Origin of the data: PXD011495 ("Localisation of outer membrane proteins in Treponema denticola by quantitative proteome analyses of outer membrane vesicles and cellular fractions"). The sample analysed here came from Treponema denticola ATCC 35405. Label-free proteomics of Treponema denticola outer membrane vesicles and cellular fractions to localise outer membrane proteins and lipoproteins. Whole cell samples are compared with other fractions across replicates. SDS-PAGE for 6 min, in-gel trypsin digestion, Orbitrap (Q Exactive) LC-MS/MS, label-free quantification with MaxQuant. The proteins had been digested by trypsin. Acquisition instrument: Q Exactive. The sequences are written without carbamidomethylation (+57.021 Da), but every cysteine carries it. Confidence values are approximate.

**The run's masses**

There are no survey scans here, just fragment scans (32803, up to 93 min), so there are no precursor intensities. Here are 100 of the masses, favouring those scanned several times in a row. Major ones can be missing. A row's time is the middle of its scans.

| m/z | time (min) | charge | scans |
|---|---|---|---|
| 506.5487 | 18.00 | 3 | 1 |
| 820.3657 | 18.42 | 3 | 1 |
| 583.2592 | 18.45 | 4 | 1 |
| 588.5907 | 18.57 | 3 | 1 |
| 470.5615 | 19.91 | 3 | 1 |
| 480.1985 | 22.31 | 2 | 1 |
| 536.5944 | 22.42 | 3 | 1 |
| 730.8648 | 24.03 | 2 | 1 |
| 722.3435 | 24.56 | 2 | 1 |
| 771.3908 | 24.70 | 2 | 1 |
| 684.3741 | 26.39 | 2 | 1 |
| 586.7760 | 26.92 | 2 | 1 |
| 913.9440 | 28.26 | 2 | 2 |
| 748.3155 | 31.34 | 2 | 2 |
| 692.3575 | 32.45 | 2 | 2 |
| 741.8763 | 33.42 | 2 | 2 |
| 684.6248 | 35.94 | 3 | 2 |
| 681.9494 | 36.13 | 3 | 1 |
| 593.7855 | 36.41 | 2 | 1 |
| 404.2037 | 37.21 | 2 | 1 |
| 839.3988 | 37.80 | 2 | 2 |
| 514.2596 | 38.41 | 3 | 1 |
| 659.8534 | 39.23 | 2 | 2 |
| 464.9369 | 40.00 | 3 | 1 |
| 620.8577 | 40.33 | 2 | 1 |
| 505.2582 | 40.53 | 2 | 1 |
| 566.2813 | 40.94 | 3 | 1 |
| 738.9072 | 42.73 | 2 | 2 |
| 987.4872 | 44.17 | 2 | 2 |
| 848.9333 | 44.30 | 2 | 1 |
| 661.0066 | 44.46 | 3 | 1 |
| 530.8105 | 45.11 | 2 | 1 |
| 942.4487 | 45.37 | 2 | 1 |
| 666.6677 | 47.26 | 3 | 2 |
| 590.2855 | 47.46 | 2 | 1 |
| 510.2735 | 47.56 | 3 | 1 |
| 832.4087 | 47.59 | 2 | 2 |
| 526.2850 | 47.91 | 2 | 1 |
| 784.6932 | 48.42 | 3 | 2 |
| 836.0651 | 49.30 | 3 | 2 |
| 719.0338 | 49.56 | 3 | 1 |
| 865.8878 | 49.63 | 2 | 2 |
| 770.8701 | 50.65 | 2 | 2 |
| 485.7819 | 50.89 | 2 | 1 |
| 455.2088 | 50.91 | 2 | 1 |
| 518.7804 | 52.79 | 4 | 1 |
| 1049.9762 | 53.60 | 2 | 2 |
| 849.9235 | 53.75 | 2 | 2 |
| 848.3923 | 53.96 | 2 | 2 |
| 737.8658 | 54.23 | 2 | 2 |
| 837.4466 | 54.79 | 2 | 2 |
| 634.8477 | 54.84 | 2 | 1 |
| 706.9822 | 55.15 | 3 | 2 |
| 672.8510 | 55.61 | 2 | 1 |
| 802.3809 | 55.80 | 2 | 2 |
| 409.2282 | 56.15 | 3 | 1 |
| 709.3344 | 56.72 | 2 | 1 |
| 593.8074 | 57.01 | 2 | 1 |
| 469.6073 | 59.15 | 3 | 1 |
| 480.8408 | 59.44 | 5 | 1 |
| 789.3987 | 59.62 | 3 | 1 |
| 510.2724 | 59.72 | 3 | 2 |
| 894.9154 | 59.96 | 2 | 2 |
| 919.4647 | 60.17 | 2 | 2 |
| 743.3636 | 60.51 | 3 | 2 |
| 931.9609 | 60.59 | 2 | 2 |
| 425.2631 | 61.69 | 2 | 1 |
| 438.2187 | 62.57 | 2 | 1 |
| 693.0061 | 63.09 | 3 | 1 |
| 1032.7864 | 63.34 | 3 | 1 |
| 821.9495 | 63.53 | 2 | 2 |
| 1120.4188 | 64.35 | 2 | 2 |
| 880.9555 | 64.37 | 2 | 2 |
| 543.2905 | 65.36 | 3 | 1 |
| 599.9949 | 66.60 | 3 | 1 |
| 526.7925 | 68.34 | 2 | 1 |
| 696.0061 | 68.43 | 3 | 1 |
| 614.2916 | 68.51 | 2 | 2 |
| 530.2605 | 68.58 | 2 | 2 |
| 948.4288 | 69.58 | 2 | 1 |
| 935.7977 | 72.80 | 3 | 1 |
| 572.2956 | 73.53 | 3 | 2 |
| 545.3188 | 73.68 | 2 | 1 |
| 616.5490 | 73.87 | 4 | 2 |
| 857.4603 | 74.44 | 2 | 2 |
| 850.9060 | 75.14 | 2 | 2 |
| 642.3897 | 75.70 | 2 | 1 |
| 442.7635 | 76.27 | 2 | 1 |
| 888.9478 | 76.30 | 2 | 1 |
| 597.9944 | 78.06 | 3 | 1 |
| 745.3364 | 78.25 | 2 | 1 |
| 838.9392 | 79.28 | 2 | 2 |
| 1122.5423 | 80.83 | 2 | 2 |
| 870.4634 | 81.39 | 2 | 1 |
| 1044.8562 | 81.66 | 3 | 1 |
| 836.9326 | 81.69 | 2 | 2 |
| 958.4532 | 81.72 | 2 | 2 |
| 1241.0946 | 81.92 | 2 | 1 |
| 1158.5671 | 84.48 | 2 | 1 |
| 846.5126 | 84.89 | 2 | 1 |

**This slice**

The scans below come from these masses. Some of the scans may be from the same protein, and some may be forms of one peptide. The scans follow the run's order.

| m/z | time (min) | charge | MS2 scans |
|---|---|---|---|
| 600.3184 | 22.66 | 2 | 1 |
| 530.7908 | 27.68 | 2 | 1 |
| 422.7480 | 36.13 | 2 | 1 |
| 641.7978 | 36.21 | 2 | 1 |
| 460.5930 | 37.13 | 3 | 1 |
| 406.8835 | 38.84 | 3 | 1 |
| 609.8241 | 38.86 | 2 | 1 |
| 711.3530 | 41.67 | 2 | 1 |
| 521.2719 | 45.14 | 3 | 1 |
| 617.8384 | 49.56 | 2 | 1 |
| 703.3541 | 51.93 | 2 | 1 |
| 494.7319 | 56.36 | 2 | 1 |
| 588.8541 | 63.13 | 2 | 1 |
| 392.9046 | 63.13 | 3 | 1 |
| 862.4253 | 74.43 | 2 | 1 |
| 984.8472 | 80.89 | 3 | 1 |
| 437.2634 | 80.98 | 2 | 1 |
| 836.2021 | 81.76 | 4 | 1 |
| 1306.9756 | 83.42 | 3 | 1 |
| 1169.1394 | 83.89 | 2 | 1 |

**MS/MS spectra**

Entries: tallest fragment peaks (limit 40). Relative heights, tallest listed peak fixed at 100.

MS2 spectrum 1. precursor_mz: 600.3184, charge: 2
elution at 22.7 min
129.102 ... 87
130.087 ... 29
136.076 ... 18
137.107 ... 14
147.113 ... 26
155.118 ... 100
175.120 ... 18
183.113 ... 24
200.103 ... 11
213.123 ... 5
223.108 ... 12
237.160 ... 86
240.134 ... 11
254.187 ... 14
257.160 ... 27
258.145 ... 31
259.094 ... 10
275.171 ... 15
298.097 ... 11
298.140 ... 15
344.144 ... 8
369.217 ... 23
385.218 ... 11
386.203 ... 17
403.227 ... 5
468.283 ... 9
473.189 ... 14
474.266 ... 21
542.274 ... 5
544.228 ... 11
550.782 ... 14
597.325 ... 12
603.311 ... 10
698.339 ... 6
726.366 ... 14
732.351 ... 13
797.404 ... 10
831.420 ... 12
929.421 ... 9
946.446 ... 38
Fragment ions: y1 at 147.113, y2 at 275.171, y3 at 403.227, y4 at 474.266, y5 at 603.311, y6 at 732.351, y7 at 831.420, y8 at 946.446, b2 at 254.187, b3 at 369.217, b4 at 468.283, b5 at 597.325, b6 at 726.366, b7 at 797.404, y1-H2O at 129.102, y1-NH3 at 130.087, y2-H2O at 257.160, y2-NH3 at 258.145, y3-H2O at 385.218, y3-NH3 at 386.203, y8-NH3 at 929.421, b2-NH3 at 237.160, int AQ at 200.103, int EE at 259.094, int DVE at 344.144, int DVEE at 473.189
Call: [Delta:H(2)C(2)]-VKDVEEAQQK
Estimated probability: 0.90
Alternative assignments: none found
Protein: Flagellar motor switch protein FliG (fliG, F7IVH0)

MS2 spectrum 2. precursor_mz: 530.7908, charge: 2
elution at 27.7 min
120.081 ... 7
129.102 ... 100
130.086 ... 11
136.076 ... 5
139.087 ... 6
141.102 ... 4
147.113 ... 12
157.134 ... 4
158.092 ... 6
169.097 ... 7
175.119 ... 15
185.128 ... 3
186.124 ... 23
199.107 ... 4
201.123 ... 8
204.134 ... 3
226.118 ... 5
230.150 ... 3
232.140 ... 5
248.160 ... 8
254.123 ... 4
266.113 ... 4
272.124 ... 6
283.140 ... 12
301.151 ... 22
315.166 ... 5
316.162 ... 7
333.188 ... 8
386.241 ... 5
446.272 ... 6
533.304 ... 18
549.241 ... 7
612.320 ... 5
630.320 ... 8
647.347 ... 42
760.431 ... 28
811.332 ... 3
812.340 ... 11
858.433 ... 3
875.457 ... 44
Fragment ions: y1 at 175.119, y2 at 232.140, y3 at 333.188, y4 at 446.272, y5 at 533.304, y6 at 647.347, y7 at 760.431, y8 at 875.457, b2 at 186.124, b3 at 301.151, y1-NH3 at 158.092, y3-NH3 at 316.162, y6-NH3 at 630.320, y8-NH3 at 858.433, b2-NH3 at 169.097, b3-H2O at 283.140, int SL at 201.123, int INS at 315.166
Call: GKDINSLTGR
Estimated probability: 0.99
Alternative assignments: none found
Protein: Flagellar motor switch protein FliG (fliG, F7IVH0)

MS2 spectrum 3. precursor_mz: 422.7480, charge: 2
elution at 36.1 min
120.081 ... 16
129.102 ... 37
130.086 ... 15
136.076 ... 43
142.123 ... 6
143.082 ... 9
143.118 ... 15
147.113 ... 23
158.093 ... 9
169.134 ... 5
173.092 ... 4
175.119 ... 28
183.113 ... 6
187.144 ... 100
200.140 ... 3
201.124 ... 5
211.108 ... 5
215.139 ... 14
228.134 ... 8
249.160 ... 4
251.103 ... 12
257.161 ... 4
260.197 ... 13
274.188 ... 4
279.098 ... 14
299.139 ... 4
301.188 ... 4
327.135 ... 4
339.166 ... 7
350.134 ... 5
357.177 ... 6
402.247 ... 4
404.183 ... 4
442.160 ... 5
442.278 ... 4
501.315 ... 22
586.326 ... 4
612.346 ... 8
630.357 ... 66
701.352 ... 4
Fragment ions: y1 at 175.119, y2 at 274.188, y3 at 402.247, y4 at 501.315, y5 at 630.357, b2 at 215.139, y1-NH3 at 158.093, y2-NH3 at 257.161, y5-H2O at 612.346, a2 at 187.144, int VQ-CO at 200.140, int VQ at 228.134, int EVQ-H2O at 339.166, int EVQ at 357.177
Call: TIEVQVR
Estimated probability: 0.99
Alternative assignments: none found
Protein: Chorismate synthase (aroC, Q73NM0)

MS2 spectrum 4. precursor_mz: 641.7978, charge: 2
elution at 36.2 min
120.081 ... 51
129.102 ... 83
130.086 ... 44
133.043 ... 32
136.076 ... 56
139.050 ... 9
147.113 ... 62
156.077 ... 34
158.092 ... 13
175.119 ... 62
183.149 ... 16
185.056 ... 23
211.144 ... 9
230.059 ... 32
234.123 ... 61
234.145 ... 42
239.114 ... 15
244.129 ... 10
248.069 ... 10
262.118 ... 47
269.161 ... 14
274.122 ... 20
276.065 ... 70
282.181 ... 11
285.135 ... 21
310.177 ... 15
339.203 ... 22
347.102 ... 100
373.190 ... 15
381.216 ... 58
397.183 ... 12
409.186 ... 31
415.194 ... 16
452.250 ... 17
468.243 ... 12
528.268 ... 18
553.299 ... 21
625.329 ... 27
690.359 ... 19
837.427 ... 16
Fragment ions: y1 at 147.113, y2 at 310.177, y3 at 381.216, y4 at 452.250, y5 at 553.299, y6 at 690.359, y7 at 837.427, b2 at 276.065, b3 at 347.102, y1-H2O at 129.102, y1-NH3 at 130.086, a1 at 133.043, a2 at 248.069, int HT at 239.114, int TAA at 244.129, int FH at 285.135, imm F at 120.081, imm Y at 136.076
Call: CDAVFHTAAYK
Estimated probability: 0.99
Alternative assignments: none found
Protein: Capsular polysaccharide biosynthesis protein (TDE_0714, Q73PT2)

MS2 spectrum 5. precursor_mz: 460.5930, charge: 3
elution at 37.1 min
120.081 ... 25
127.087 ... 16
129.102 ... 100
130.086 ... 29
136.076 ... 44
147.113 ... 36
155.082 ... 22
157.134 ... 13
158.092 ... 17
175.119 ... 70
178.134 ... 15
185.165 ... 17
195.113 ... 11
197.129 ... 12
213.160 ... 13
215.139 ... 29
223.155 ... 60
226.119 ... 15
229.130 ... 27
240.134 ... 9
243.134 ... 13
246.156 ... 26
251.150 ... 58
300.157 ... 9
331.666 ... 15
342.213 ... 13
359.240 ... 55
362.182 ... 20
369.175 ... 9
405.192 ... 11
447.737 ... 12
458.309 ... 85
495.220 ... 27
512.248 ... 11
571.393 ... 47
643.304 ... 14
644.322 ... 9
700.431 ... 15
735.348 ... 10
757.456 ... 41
Fragment ions: y1 at 175.119, y2 at 246.156, y3 at 359.240, y4 at 458.309, y5 at 571.393, y6 at 700.431, y7 at 757.456, b2 at 251.150, b4 at 495.220, b7(2+) at 405.192, y1-NH3 at 158.092, y2-NH3 at 229.130, y3-NH3 at 342.213, b3-H2O at 362.182, b6-H2O(2+) at 331.666, a2 at 223.155, int IV-CO at 185.165, int IV at 213.160, int LE-CO at 215.139, int LE at 243.134, int GEI at 300.157
Call: HLEDKGEIVIAR
Estimated probability: 0.99
Alternative assignments: none found
Protein: Flagellar motor switch protein FliG (fliG, F7IVH0)

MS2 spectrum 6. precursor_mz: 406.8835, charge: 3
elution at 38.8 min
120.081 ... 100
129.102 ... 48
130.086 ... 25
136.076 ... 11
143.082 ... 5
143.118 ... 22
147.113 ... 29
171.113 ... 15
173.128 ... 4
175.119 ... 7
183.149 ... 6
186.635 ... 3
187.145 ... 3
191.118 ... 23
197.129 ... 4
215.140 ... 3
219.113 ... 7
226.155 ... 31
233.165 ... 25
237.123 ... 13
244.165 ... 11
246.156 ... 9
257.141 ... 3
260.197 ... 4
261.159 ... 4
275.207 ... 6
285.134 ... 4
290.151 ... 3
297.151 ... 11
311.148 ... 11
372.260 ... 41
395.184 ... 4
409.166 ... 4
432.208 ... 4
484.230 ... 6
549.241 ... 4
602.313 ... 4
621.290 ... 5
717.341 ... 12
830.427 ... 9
Fragment ions: y1 at 147.113, y2 at 275.207, y3 at 372.260, y3(2+) at 186.635, y5 at 602.313, y6 at 717.341, y7 at 830.427, b2 at 171.113, y1-H2O at 129.102, y1-NH3 at 130.086, a2 at 143.118, int AA at 143.082, int AF-CO at 191.118, int AF at 219.113, int PK at 226.155, int FL-CO at 233.165, int FL at 261.159, int AAF at 290.151, imm F at 120.081
Call: VAAFLDDDPKK
Estimated probability: 0.99
Alternative assignments: none found
Protein: Capsular polysaccharide biosynthesis protein (TDE_0714, Q73PT2)

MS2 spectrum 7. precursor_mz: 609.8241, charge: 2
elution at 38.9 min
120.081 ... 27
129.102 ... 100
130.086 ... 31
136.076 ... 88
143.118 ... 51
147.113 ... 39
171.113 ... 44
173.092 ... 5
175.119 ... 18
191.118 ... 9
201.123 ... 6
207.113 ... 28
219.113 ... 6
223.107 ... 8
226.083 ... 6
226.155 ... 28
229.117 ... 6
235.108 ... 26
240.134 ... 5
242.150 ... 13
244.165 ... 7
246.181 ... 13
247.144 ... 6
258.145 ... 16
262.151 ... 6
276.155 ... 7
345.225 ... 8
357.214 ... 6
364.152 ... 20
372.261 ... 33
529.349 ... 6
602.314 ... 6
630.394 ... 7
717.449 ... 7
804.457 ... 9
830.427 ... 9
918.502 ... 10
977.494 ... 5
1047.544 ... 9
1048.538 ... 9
Same neutral mass as scan 6, in a different charge state and at about the same time. Shared peaks include scan 6's b2, y1, y3, y5 and y7.
Fragment ions: y1 at 147.113, y3 at 372.261, y5 at 602.314, y7 at 830.427, y8 at 977.494, y9 at 1048.538, b2 at 171.113, b3 at 242.150, y1-H2O at 129.102, y1-NH3 at 130.086, a2 at 143.118, imm F at 120.081
Call: VAAFLDDDPKK
Estimated probability: 0.98
Alternative assignments: none found
Protein: Capsular polysaccharide biosynthesis protein (TDE_0714, Q73PT2)

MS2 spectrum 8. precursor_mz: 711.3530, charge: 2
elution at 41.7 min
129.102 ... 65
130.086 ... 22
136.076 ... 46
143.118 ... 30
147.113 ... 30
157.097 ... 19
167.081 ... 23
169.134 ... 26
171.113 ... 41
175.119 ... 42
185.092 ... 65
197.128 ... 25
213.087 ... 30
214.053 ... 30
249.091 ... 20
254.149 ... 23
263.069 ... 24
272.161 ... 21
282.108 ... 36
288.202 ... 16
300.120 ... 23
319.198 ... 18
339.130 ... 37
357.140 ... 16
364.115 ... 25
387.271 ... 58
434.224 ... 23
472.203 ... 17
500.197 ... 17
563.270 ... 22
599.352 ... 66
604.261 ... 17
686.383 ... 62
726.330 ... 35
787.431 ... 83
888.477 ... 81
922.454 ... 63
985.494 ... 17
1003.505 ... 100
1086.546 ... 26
Fragment ions: y1 at 175.119, y2 at 288.202, y3 at 387.271, y5 at 599.352, y6 at 686.383, y7 at 787.431, y8 at 888.477, y9 at 1003.505, b2 at 171.113, b3 at 272.161, y9-H2O at 985.494, y10-CH4SO at 1086.546, b3-H2O at 254.149, a2 at 143.118, int SP-CO at 157.097, int SP-H2O at 167.081, int SP at 185.092, int PD at 213.087, int TM[Oxidation] at 249.091, int M[Oxidation]D at 263.069, int SPD-H2O at 282.108, int SPD at 300.120, int TM[Oxidation]D at 364.115
Call: VATM[Oxidation]DTTSPDVLR
Estimated probability: 0.99
Alternative assignments: none found
Protein: Flagellar motor switch protein FliG (fliG, F7IVH0)

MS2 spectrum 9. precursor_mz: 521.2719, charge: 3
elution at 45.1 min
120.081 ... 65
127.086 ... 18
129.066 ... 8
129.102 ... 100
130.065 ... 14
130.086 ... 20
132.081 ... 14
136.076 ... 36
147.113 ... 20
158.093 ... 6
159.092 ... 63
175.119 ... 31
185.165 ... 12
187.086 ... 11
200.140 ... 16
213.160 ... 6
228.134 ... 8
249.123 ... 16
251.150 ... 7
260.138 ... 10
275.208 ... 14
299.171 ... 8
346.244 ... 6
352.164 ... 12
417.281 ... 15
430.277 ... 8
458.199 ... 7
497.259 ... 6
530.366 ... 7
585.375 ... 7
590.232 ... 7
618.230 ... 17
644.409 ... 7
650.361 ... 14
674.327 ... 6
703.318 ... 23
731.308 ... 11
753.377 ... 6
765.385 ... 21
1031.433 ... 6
Fragment ions: y1 at 147.113, y2 at 275.208, y3 at 346.244, y4 at 417.281, y5 at 530.366, y6 at 644.409, b4 at 458.199, b5 at 618.230, b6 at 731.308, b8 at 1031.433, y1-H2O at 129.102, y1-NH3 at 130.086, a5 at 590.232, a6 at 703.318, int NIA at 299.171, imm W at 159.092
Call: GERDCLWNIAAKK selected as M+1
Estimated probability: 0.90
Alternative assignments: none found

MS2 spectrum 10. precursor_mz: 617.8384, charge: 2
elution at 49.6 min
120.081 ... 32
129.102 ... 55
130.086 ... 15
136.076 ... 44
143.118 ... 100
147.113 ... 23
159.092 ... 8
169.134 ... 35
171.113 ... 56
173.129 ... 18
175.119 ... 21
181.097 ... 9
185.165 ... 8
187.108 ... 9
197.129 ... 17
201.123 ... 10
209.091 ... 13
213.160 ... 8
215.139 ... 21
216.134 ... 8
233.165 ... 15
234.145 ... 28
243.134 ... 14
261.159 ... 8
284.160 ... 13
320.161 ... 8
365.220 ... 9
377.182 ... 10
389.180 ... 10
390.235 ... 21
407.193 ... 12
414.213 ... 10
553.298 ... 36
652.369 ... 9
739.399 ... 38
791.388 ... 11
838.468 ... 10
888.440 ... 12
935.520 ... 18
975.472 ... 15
Fragment ions: y1 at 147.113, y2 at 234.145, y4 at 390.235, y5 at 553.298, y6 at 652.369, y7 at 739.399, y8 at 838.468, y9 at 935.520, b2 at 171.113, y1-H2O at 129.102, y1-NH3 at 130.086, y2-H2O at 216.134, a2 at 143.118, int PV-CO at 169.134, int VS at 187.108, int PV at 197.129, int PVS at 284.160, int VYG at 320.161, int SVYG at 407.193, imm Y at 136.076
Call: AVEPVSVYGVSK
Estimated probability: 0.99
Alternative assignments: none found
Protein: Capsular polysaccharide biosynthesis protein (TDE_0714, Q73PT2)

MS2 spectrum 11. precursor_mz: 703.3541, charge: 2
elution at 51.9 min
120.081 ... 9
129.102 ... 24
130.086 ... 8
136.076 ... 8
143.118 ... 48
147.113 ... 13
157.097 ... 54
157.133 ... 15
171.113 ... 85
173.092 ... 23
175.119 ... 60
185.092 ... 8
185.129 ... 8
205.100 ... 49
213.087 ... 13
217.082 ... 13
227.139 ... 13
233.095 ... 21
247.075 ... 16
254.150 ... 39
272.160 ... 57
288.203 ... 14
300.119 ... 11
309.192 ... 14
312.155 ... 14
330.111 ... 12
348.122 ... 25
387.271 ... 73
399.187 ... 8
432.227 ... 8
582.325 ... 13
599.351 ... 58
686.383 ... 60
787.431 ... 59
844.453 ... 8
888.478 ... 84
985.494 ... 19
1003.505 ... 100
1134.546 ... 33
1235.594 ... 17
Compared with scan 8, this peptide measures about 16.00 Da lighter. The peaks in common include scan 8's y1, y2, y3, y5, y6, y7, y8 and y9.
Fragment ions: y1 at 175.119, y2 at 288.203, y3 at 387.271, y5 at 599.351, y6 at 686.383, y7 at 787.431, y8 at 888.478, y9 at 1003.505, y10 at 1134.546, y11 at 1235.594, b2 at 171.113, b3 at 272.160, y5-NH3 at 582.325, y9-H2O at 985.494, b3-H2O at 254.150, a2 at 143.118, int SP-CO at 157.097, int AT at 173.092, int SP at 185.092, int TM-CO at 205.100, int PD at 213.087, int DT at 217.082, int TM at 233.095, int MD at 247.075, int SPD at 300.119, int PDV at 312.155, int TMD-H2O at 330.111, int TMD at 348.122, int SPDV at 399.187
Call: VATMDTTSPDVLR
Estimated probability: 0.99
Alternative assignments: none found
Protein: Flagellar motor switch protein FliG (fliG, F7IVH0)

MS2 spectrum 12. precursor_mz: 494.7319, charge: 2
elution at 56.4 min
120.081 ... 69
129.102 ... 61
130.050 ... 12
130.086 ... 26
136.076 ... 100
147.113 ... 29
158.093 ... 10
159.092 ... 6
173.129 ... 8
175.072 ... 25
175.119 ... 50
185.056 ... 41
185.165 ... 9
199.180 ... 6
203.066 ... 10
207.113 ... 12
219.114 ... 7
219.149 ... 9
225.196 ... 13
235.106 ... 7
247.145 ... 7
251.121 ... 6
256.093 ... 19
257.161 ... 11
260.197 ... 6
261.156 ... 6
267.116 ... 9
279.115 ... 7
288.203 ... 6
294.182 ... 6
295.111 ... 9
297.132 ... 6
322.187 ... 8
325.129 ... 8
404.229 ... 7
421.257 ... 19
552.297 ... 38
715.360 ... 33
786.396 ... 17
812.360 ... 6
Fragment ions: y1 at 175.119, y3 at 421.257, y4 at 552.297, y5 at 715.360, y6 at 786.396, b2 at 203.066, y1-NH3 at 158.093, y2-NH3 at 257.161, y3-NH3 at 404.229, b2-H2O at 185.056, b3-H2O at 256.093, a2 at 175.072, int AY-CO at 207.113, int FV-CO at 219.149, int AY at 235.106, int FV at 247.145, int MF-CO at 251.121, int YM-CO at 267.116, int MF at 279.115, int YM at 295.111, imm F at 120.081, imm Y at 136.076
Call: DSAYMFVR
Estimated probability: 0.99
Alternative assignments: none found
Protein: Capsular polysaccharide biosynthesis protein (TDE_0714, Q73PT2)

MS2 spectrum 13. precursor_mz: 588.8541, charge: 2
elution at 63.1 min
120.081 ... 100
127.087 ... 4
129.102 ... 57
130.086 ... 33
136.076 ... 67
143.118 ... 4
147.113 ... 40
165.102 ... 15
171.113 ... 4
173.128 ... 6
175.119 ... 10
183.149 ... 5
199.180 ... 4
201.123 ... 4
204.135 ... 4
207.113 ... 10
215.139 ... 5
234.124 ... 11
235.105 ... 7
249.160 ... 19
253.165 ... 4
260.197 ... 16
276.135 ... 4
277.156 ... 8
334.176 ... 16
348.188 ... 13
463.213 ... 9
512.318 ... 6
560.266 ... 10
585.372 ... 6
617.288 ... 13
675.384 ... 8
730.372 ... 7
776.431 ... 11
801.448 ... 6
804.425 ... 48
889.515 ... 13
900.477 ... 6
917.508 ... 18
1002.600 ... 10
Fragment ions: y1 at 147.113, y2 at 260.197, b4 at 512.318, b5 at 675.384, b6 at 804.425, b7 at 917.508, y1-H2O at 129.102, y1-NH3 at 130.086, b2-NH3 at 253.165, b7-NH3 at 900.477, a6 at 776.431, a7 at 889.515, int IY-CO at 249.160, int IY at 277.156, imm Y at 136.076
Call: LREIYELLK
Estimated probability: 0.99
Alternative assignments: none found
Protein: Capsular polysaccharide biosynthesis protein (TDE_0714, Q73PT2)

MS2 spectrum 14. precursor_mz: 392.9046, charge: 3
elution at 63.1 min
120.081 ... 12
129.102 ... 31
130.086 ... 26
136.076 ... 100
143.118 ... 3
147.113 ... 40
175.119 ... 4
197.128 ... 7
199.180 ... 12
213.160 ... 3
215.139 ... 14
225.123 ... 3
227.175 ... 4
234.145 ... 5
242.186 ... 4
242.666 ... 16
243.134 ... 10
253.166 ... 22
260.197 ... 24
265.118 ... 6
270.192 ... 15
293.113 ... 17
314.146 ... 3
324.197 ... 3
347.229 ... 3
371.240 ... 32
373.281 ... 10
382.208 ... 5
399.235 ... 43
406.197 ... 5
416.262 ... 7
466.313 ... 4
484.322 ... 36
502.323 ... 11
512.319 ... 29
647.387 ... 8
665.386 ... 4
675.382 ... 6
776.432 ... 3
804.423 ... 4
The same neutral mass as scan 13, in a different charge state and at about the same time. Recurring here: scan 13's b4, b5, b6, y1 and y2.
Fragment ions: y1 at 147.113, y2 at 260.197, y3 at 373.281, y4 at 502.323, y5 at 665.386, b2 at 270.192, b3 at 399.235, b4 at 512.319, b5 at 675.382, b6 at 804.423, y1-H2O at 129.102, y1-NH3 at 130.086, y2-H2O at 242.186, b2-NH3 at 253.166, b3-NH3 at 382.208, a3 at 371.240, a4 at 484.322, a5 at 647.387, a6 at 776.432, int LL-CO at 199.180, int EI-CO at 215.139, int EI-H2O at 225.123, int LL at 227.175, int EI at 243.134, int YE-CO at 265.118, int YE at 293.113, int EIY at 406.197, imm Y at 136.076
Call: LREIYELLK
Estimated probability: 0.99
Alternative assignments: none found
Protein: Capsular polysaccharide biosynthesis protein (TDE_0714, Q73PT2)

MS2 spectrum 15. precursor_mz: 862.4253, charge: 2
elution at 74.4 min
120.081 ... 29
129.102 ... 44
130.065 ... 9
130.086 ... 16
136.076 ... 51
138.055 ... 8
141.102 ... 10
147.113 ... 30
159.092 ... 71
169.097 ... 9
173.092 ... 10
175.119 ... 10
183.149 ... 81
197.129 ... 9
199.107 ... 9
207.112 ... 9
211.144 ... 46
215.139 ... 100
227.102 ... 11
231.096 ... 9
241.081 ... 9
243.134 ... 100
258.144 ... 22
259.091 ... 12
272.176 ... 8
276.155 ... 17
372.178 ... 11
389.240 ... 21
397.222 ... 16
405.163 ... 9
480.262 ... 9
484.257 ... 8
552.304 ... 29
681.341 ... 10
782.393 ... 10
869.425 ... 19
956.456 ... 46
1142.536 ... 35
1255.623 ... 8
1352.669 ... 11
Fragment ions: y1 at 147.113, y2 at 276.155, y3 at 389.240, y4 at 552.304, y5 at 681.341, y6 at 782.393, y7 at 869.425, y8 at 956.456, y9 at 1142.536, y10 at 1255.623, y11 at 1352.669, b2 at 243.134, b3 at 372.178, y1-H2O at 129.102, y1-NH3 at 130.086, y2-H2O at 258.144, a2 at 215.139, int PL-CO at 183.149, int EP-CO at 199.107, int PL at 211.144, int EP at 227.102, int TE at 231.096, int EE-H2O at 241.081, int EE at 259.091, int PLW at 397.222, int SSTE at 405.163, int PLWS at 484.257, imm Y at 136.076, imm W at 159.092
Call: LEEPLWSSTEYLEK
Estimated probability: 0.99
Alternative assignments: none found
Protein: Capsular polysaccharide biosynthesis protein (TDE_0714, Q73PT2)

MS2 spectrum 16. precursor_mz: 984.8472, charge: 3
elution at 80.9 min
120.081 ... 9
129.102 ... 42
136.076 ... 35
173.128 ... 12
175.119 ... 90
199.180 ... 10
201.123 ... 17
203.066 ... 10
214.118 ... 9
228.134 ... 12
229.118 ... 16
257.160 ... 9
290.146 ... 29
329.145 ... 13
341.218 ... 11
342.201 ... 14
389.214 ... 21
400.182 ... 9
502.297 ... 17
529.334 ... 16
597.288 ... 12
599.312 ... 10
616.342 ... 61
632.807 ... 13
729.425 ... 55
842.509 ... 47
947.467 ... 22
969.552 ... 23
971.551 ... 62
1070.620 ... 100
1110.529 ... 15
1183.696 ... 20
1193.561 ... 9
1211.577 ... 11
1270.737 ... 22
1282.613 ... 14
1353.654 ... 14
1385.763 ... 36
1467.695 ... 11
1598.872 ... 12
Fragment ions: y1 at 175.119, y2 at 290.146, y3 at 389.214, y4 at 502.297, y5 at 616.342, y6 at 729.425, y7 at 842.509, y8 at 971.551, y9 at 1070.620, y10 at 1183.696, y11 at 1270.737, y12 at 1385.763, y15 at 1598.872, b5 at 529.334, b9 at 947.467, b10 at 1110.529, b11 at 1211.577, b12 at 1282.613, b13 at 1353.654, b15 at 1467.695, y5-NH3 at 599.312, b11-H2O at 1193.561, b11-H2O(2+) at 597.288, b12-H2O(2+) at 632.807, int LS-CO at 173.128, int LS at 201.123, int DS at 203.066, int GGV at 214.118, int LN at 228.134, int VE at 229.118, int GGVD at 329.145, int ILN at 341.218, int IVE at 342.201, imm Y at 136.076
Call: KLSTVSSEDYTAAGGVDSIVEILNLVDR selected as M+1
Estimated probability: 0.99
Alternative assignments: none found
Protein: Flagellar motor switch protein FliG (fliG, F7IVH0)

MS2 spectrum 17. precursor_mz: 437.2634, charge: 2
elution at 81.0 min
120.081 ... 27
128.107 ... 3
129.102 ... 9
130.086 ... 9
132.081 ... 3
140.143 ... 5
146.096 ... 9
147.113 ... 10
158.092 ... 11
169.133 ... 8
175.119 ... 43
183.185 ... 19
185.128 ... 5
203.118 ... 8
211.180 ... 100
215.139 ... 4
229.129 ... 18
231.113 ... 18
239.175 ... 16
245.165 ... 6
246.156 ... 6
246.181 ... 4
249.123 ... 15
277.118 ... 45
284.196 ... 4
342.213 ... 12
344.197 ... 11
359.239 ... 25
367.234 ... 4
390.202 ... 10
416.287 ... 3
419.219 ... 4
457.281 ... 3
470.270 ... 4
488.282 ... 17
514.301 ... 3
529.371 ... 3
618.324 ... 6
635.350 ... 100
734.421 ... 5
Fragment ions: y1 at 175.119, y2 at 246.156, y3 at 359.239, y4 at 488.282, y5 at 635.350, y6 at 734.421, b2 at 239.175, y1-NH3 at 158.092, y2-NH3 at 229.129, y3-NH3 at 342.213, y4-H2O at 470.270, y5-NH3 at 618.324, a2 at 211.180, int IA at 185.128, int FE-CO at 249.123, int FE at 277.118, int FEI at 390.202, imm F at 120.081
Call: [Delta:H(2)C(2)]-IVFEIAR
Estimated probability: 0.90
Alternative assignments: none found
Protein: Flagellar motor switch protein FliG (fliG, F7IVH0)

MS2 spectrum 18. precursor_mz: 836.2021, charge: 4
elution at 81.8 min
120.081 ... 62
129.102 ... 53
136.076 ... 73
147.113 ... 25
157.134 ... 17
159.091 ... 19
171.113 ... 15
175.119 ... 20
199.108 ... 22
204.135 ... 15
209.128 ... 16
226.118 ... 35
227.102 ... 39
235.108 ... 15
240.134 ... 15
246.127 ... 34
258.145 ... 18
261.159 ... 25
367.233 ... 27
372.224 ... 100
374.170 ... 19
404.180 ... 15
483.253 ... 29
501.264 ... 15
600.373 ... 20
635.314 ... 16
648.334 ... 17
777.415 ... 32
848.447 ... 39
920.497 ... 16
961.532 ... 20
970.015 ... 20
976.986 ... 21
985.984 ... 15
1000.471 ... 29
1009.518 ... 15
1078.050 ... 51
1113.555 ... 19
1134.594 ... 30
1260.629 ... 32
Fragment ions: y1 at 147.113, y3 at 372.224, y4 at 501.264, y6 at 777.415, y7 at 848.447, y8 at 961.532, b6 at 635.314, b9 at 1009.518, b17(2+) at 985.984, b19(2+) at 1078.050, b20(2+) at 1134.594, y1-H2O at 129.102, y2-NH3 at 258.145, y4-H2O at 483.253, b17-H2O(2+) at 976.986, int EP-CO at 199.108, int PQ at 226.118, int EP at 227.102, int AY at 235.108, int FI at 261.159, imm F at 120.081, imm Y at 136.076
Call: TDPAHLLNFIQQEHPQTIALILAYLEPQK
Estimated probability: 0.90
Alternative assignments: none found
Protein: Flagellar motor switch protein FliG (fliG, F7IVH0)

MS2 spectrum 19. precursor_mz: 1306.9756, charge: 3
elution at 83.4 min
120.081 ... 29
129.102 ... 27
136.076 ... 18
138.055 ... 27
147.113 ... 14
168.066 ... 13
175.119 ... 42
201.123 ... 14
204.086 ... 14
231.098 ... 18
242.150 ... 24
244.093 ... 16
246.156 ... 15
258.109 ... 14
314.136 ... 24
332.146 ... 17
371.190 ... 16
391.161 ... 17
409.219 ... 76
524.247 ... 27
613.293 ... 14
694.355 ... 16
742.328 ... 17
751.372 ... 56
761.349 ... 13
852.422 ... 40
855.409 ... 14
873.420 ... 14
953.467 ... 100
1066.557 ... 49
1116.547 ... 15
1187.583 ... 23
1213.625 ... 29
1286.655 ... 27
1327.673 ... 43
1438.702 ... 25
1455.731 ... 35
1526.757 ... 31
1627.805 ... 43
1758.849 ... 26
Fragment ions: y1 at 175.119, y2 at 246.156, y3 at 409.219, y4 at 524.247, y6 at 694.355, y7 at 751.372, y8 at 852.422, y9 at 953.467, y10 at 1066.557, y11 at 1213.625, y12 at 1327.673, y13 at 1455.731, y14 at 1526.757, y15 at 1627.805, y16 at 1758.849, b2 at 231.098, b3 at 332.146, b8 at 873.420, b10 at 1116.547, b11 at 1187.583, b12 at 1286.655, y13-NH3 at 1438.702, b3-H2O at 314.136, b6-H2O at 613.293, b7-H2O at 742.328, b8-H2O at 855.409, int TV at 201.123, int LQ at 242.150, int QD at 244.093, int QE at 258.109, int LQE at 371.190, int FQD at 391.161, imm F at 120.081, imm Y at 136.076
Call: TETVEAELKDAVLQEFQDLMTAQNFITTGGIDYAR selected as M+1
Estimated probability: 0.95
Alternative assignments: none found
Protein: Flagellar motor switch protein FliG (fliG, F7IVH0)

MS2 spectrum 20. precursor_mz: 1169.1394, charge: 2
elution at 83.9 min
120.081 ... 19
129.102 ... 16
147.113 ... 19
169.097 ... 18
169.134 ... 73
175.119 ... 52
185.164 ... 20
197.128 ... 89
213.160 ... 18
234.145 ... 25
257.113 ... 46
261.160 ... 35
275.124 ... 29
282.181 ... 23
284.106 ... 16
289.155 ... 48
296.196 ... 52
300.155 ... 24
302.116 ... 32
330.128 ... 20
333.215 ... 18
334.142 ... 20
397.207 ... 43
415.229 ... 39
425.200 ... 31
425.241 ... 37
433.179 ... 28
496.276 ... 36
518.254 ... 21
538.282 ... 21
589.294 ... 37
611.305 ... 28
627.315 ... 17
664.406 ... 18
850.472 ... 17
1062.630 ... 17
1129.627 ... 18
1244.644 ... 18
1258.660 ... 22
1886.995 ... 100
Fragment ions: y1 at 147.113, y2 at 234.145, y3 at 333.215, y6 at 664.406, y8 at 850.472, y10 at 1062.630, b2 at 213.160, y1-H2O at 129.102, a2 at 185.164, imm F at 120.081
Call: IVPVVEAMCYLVLADAFLVSK
Estimated probability: 0.90
Alternative assignments: none found
Protein: Chorismate synthase (aroC, Q73NM0)

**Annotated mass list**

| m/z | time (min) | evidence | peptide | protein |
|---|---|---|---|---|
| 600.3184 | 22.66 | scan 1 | [Delta:H(2)C(2)]-VKDVEEAQQK | fliG |
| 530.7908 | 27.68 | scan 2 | GKDINSLTGR | fliG |
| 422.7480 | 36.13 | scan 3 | TIEVQVR | aroC |
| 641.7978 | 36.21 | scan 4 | CDAVFHTAAYK | Capsular polysaccharide biosynthesis protein (Q73PT2) |
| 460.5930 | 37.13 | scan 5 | HLEDKGEIVIAR | fliG |
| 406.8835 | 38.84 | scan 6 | VAAFLDDDPKK | Capsular polysaccharide biosynthesis protein (Q73PT2) |
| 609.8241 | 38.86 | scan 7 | VAAFLDDDPKK | Capsular polysaccharide biosynthesis protein (Q73PT2) |
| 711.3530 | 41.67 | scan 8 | VATM[Oxidation]DTTSPDVLR | fliG |
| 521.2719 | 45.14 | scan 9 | GERDCLWNIAAKK selected as M+1 | - |
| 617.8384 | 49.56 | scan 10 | AVEPVSVYGVSK | Capsular polysaccharide biosynthesis protein (Q73PT2) |
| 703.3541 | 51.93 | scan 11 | VATMDTTSPDVLR | fliG |
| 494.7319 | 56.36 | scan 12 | DSAYMFVR | Capsular polysaccharide biosynthesis protein (Q73PT2) |
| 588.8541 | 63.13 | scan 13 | LREIYELLK | Capsular polysaccharide biosynthesis protein (Q73PT2) |
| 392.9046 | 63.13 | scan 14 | LREIYELLK | Capsular polysaccharide biosynthesis protein (Q73PT2) |
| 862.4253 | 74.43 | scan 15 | LEEPLWSSTEYLEK | Capsular polysaccharide biosynthesis protein (Q73PT2) |
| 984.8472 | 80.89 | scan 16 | KLSTVSSEDYTAAGGVDSIVEILNLVDR selected as M+1 | fliG |
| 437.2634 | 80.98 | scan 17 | [Delta:H(2)C(2)]-IVFEIAR | fliG |
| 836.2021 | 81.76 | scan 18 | TDPAHLLNFIQQEHPQTIALILAYLEPQK | fliG |
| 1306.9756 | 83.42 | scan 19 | TETVEAELKDAVLQEFQDLMTAQNFITTGGIDYAR selected as M+1 | fliG |
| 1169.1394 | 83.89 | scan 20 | IVPVVEAMCYLVLADAFLVSK | aroC |

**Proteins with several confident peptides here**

- Scans 1, 2, 5, 8, 11, 16, 17, 18 and 19: 8 peptides of Flagellar motor switch protein FliG (fliG, F7IVH0). These scans cover residues 15-24, 54-95, 129-157, 177-189, 198-225, 315-324 and 331-342 of its 349 residues.
- Scans 3 and 20: 2 peptides of Chorismate synthase (aroC, Q73NM0). These scans cover residues 157-163 and 337-357 of its 361 residues.
- Scans 4, 6, 7, 10, 12, 13, 14 and 15: 6 peptides of Capsular polysaccharide biosynthesis protein (TDE_0714, Q73PT2). These scans cover residues 36-46, 87-95, 229-239, 282-293, 312-319 and 420-433 of its 495 residues.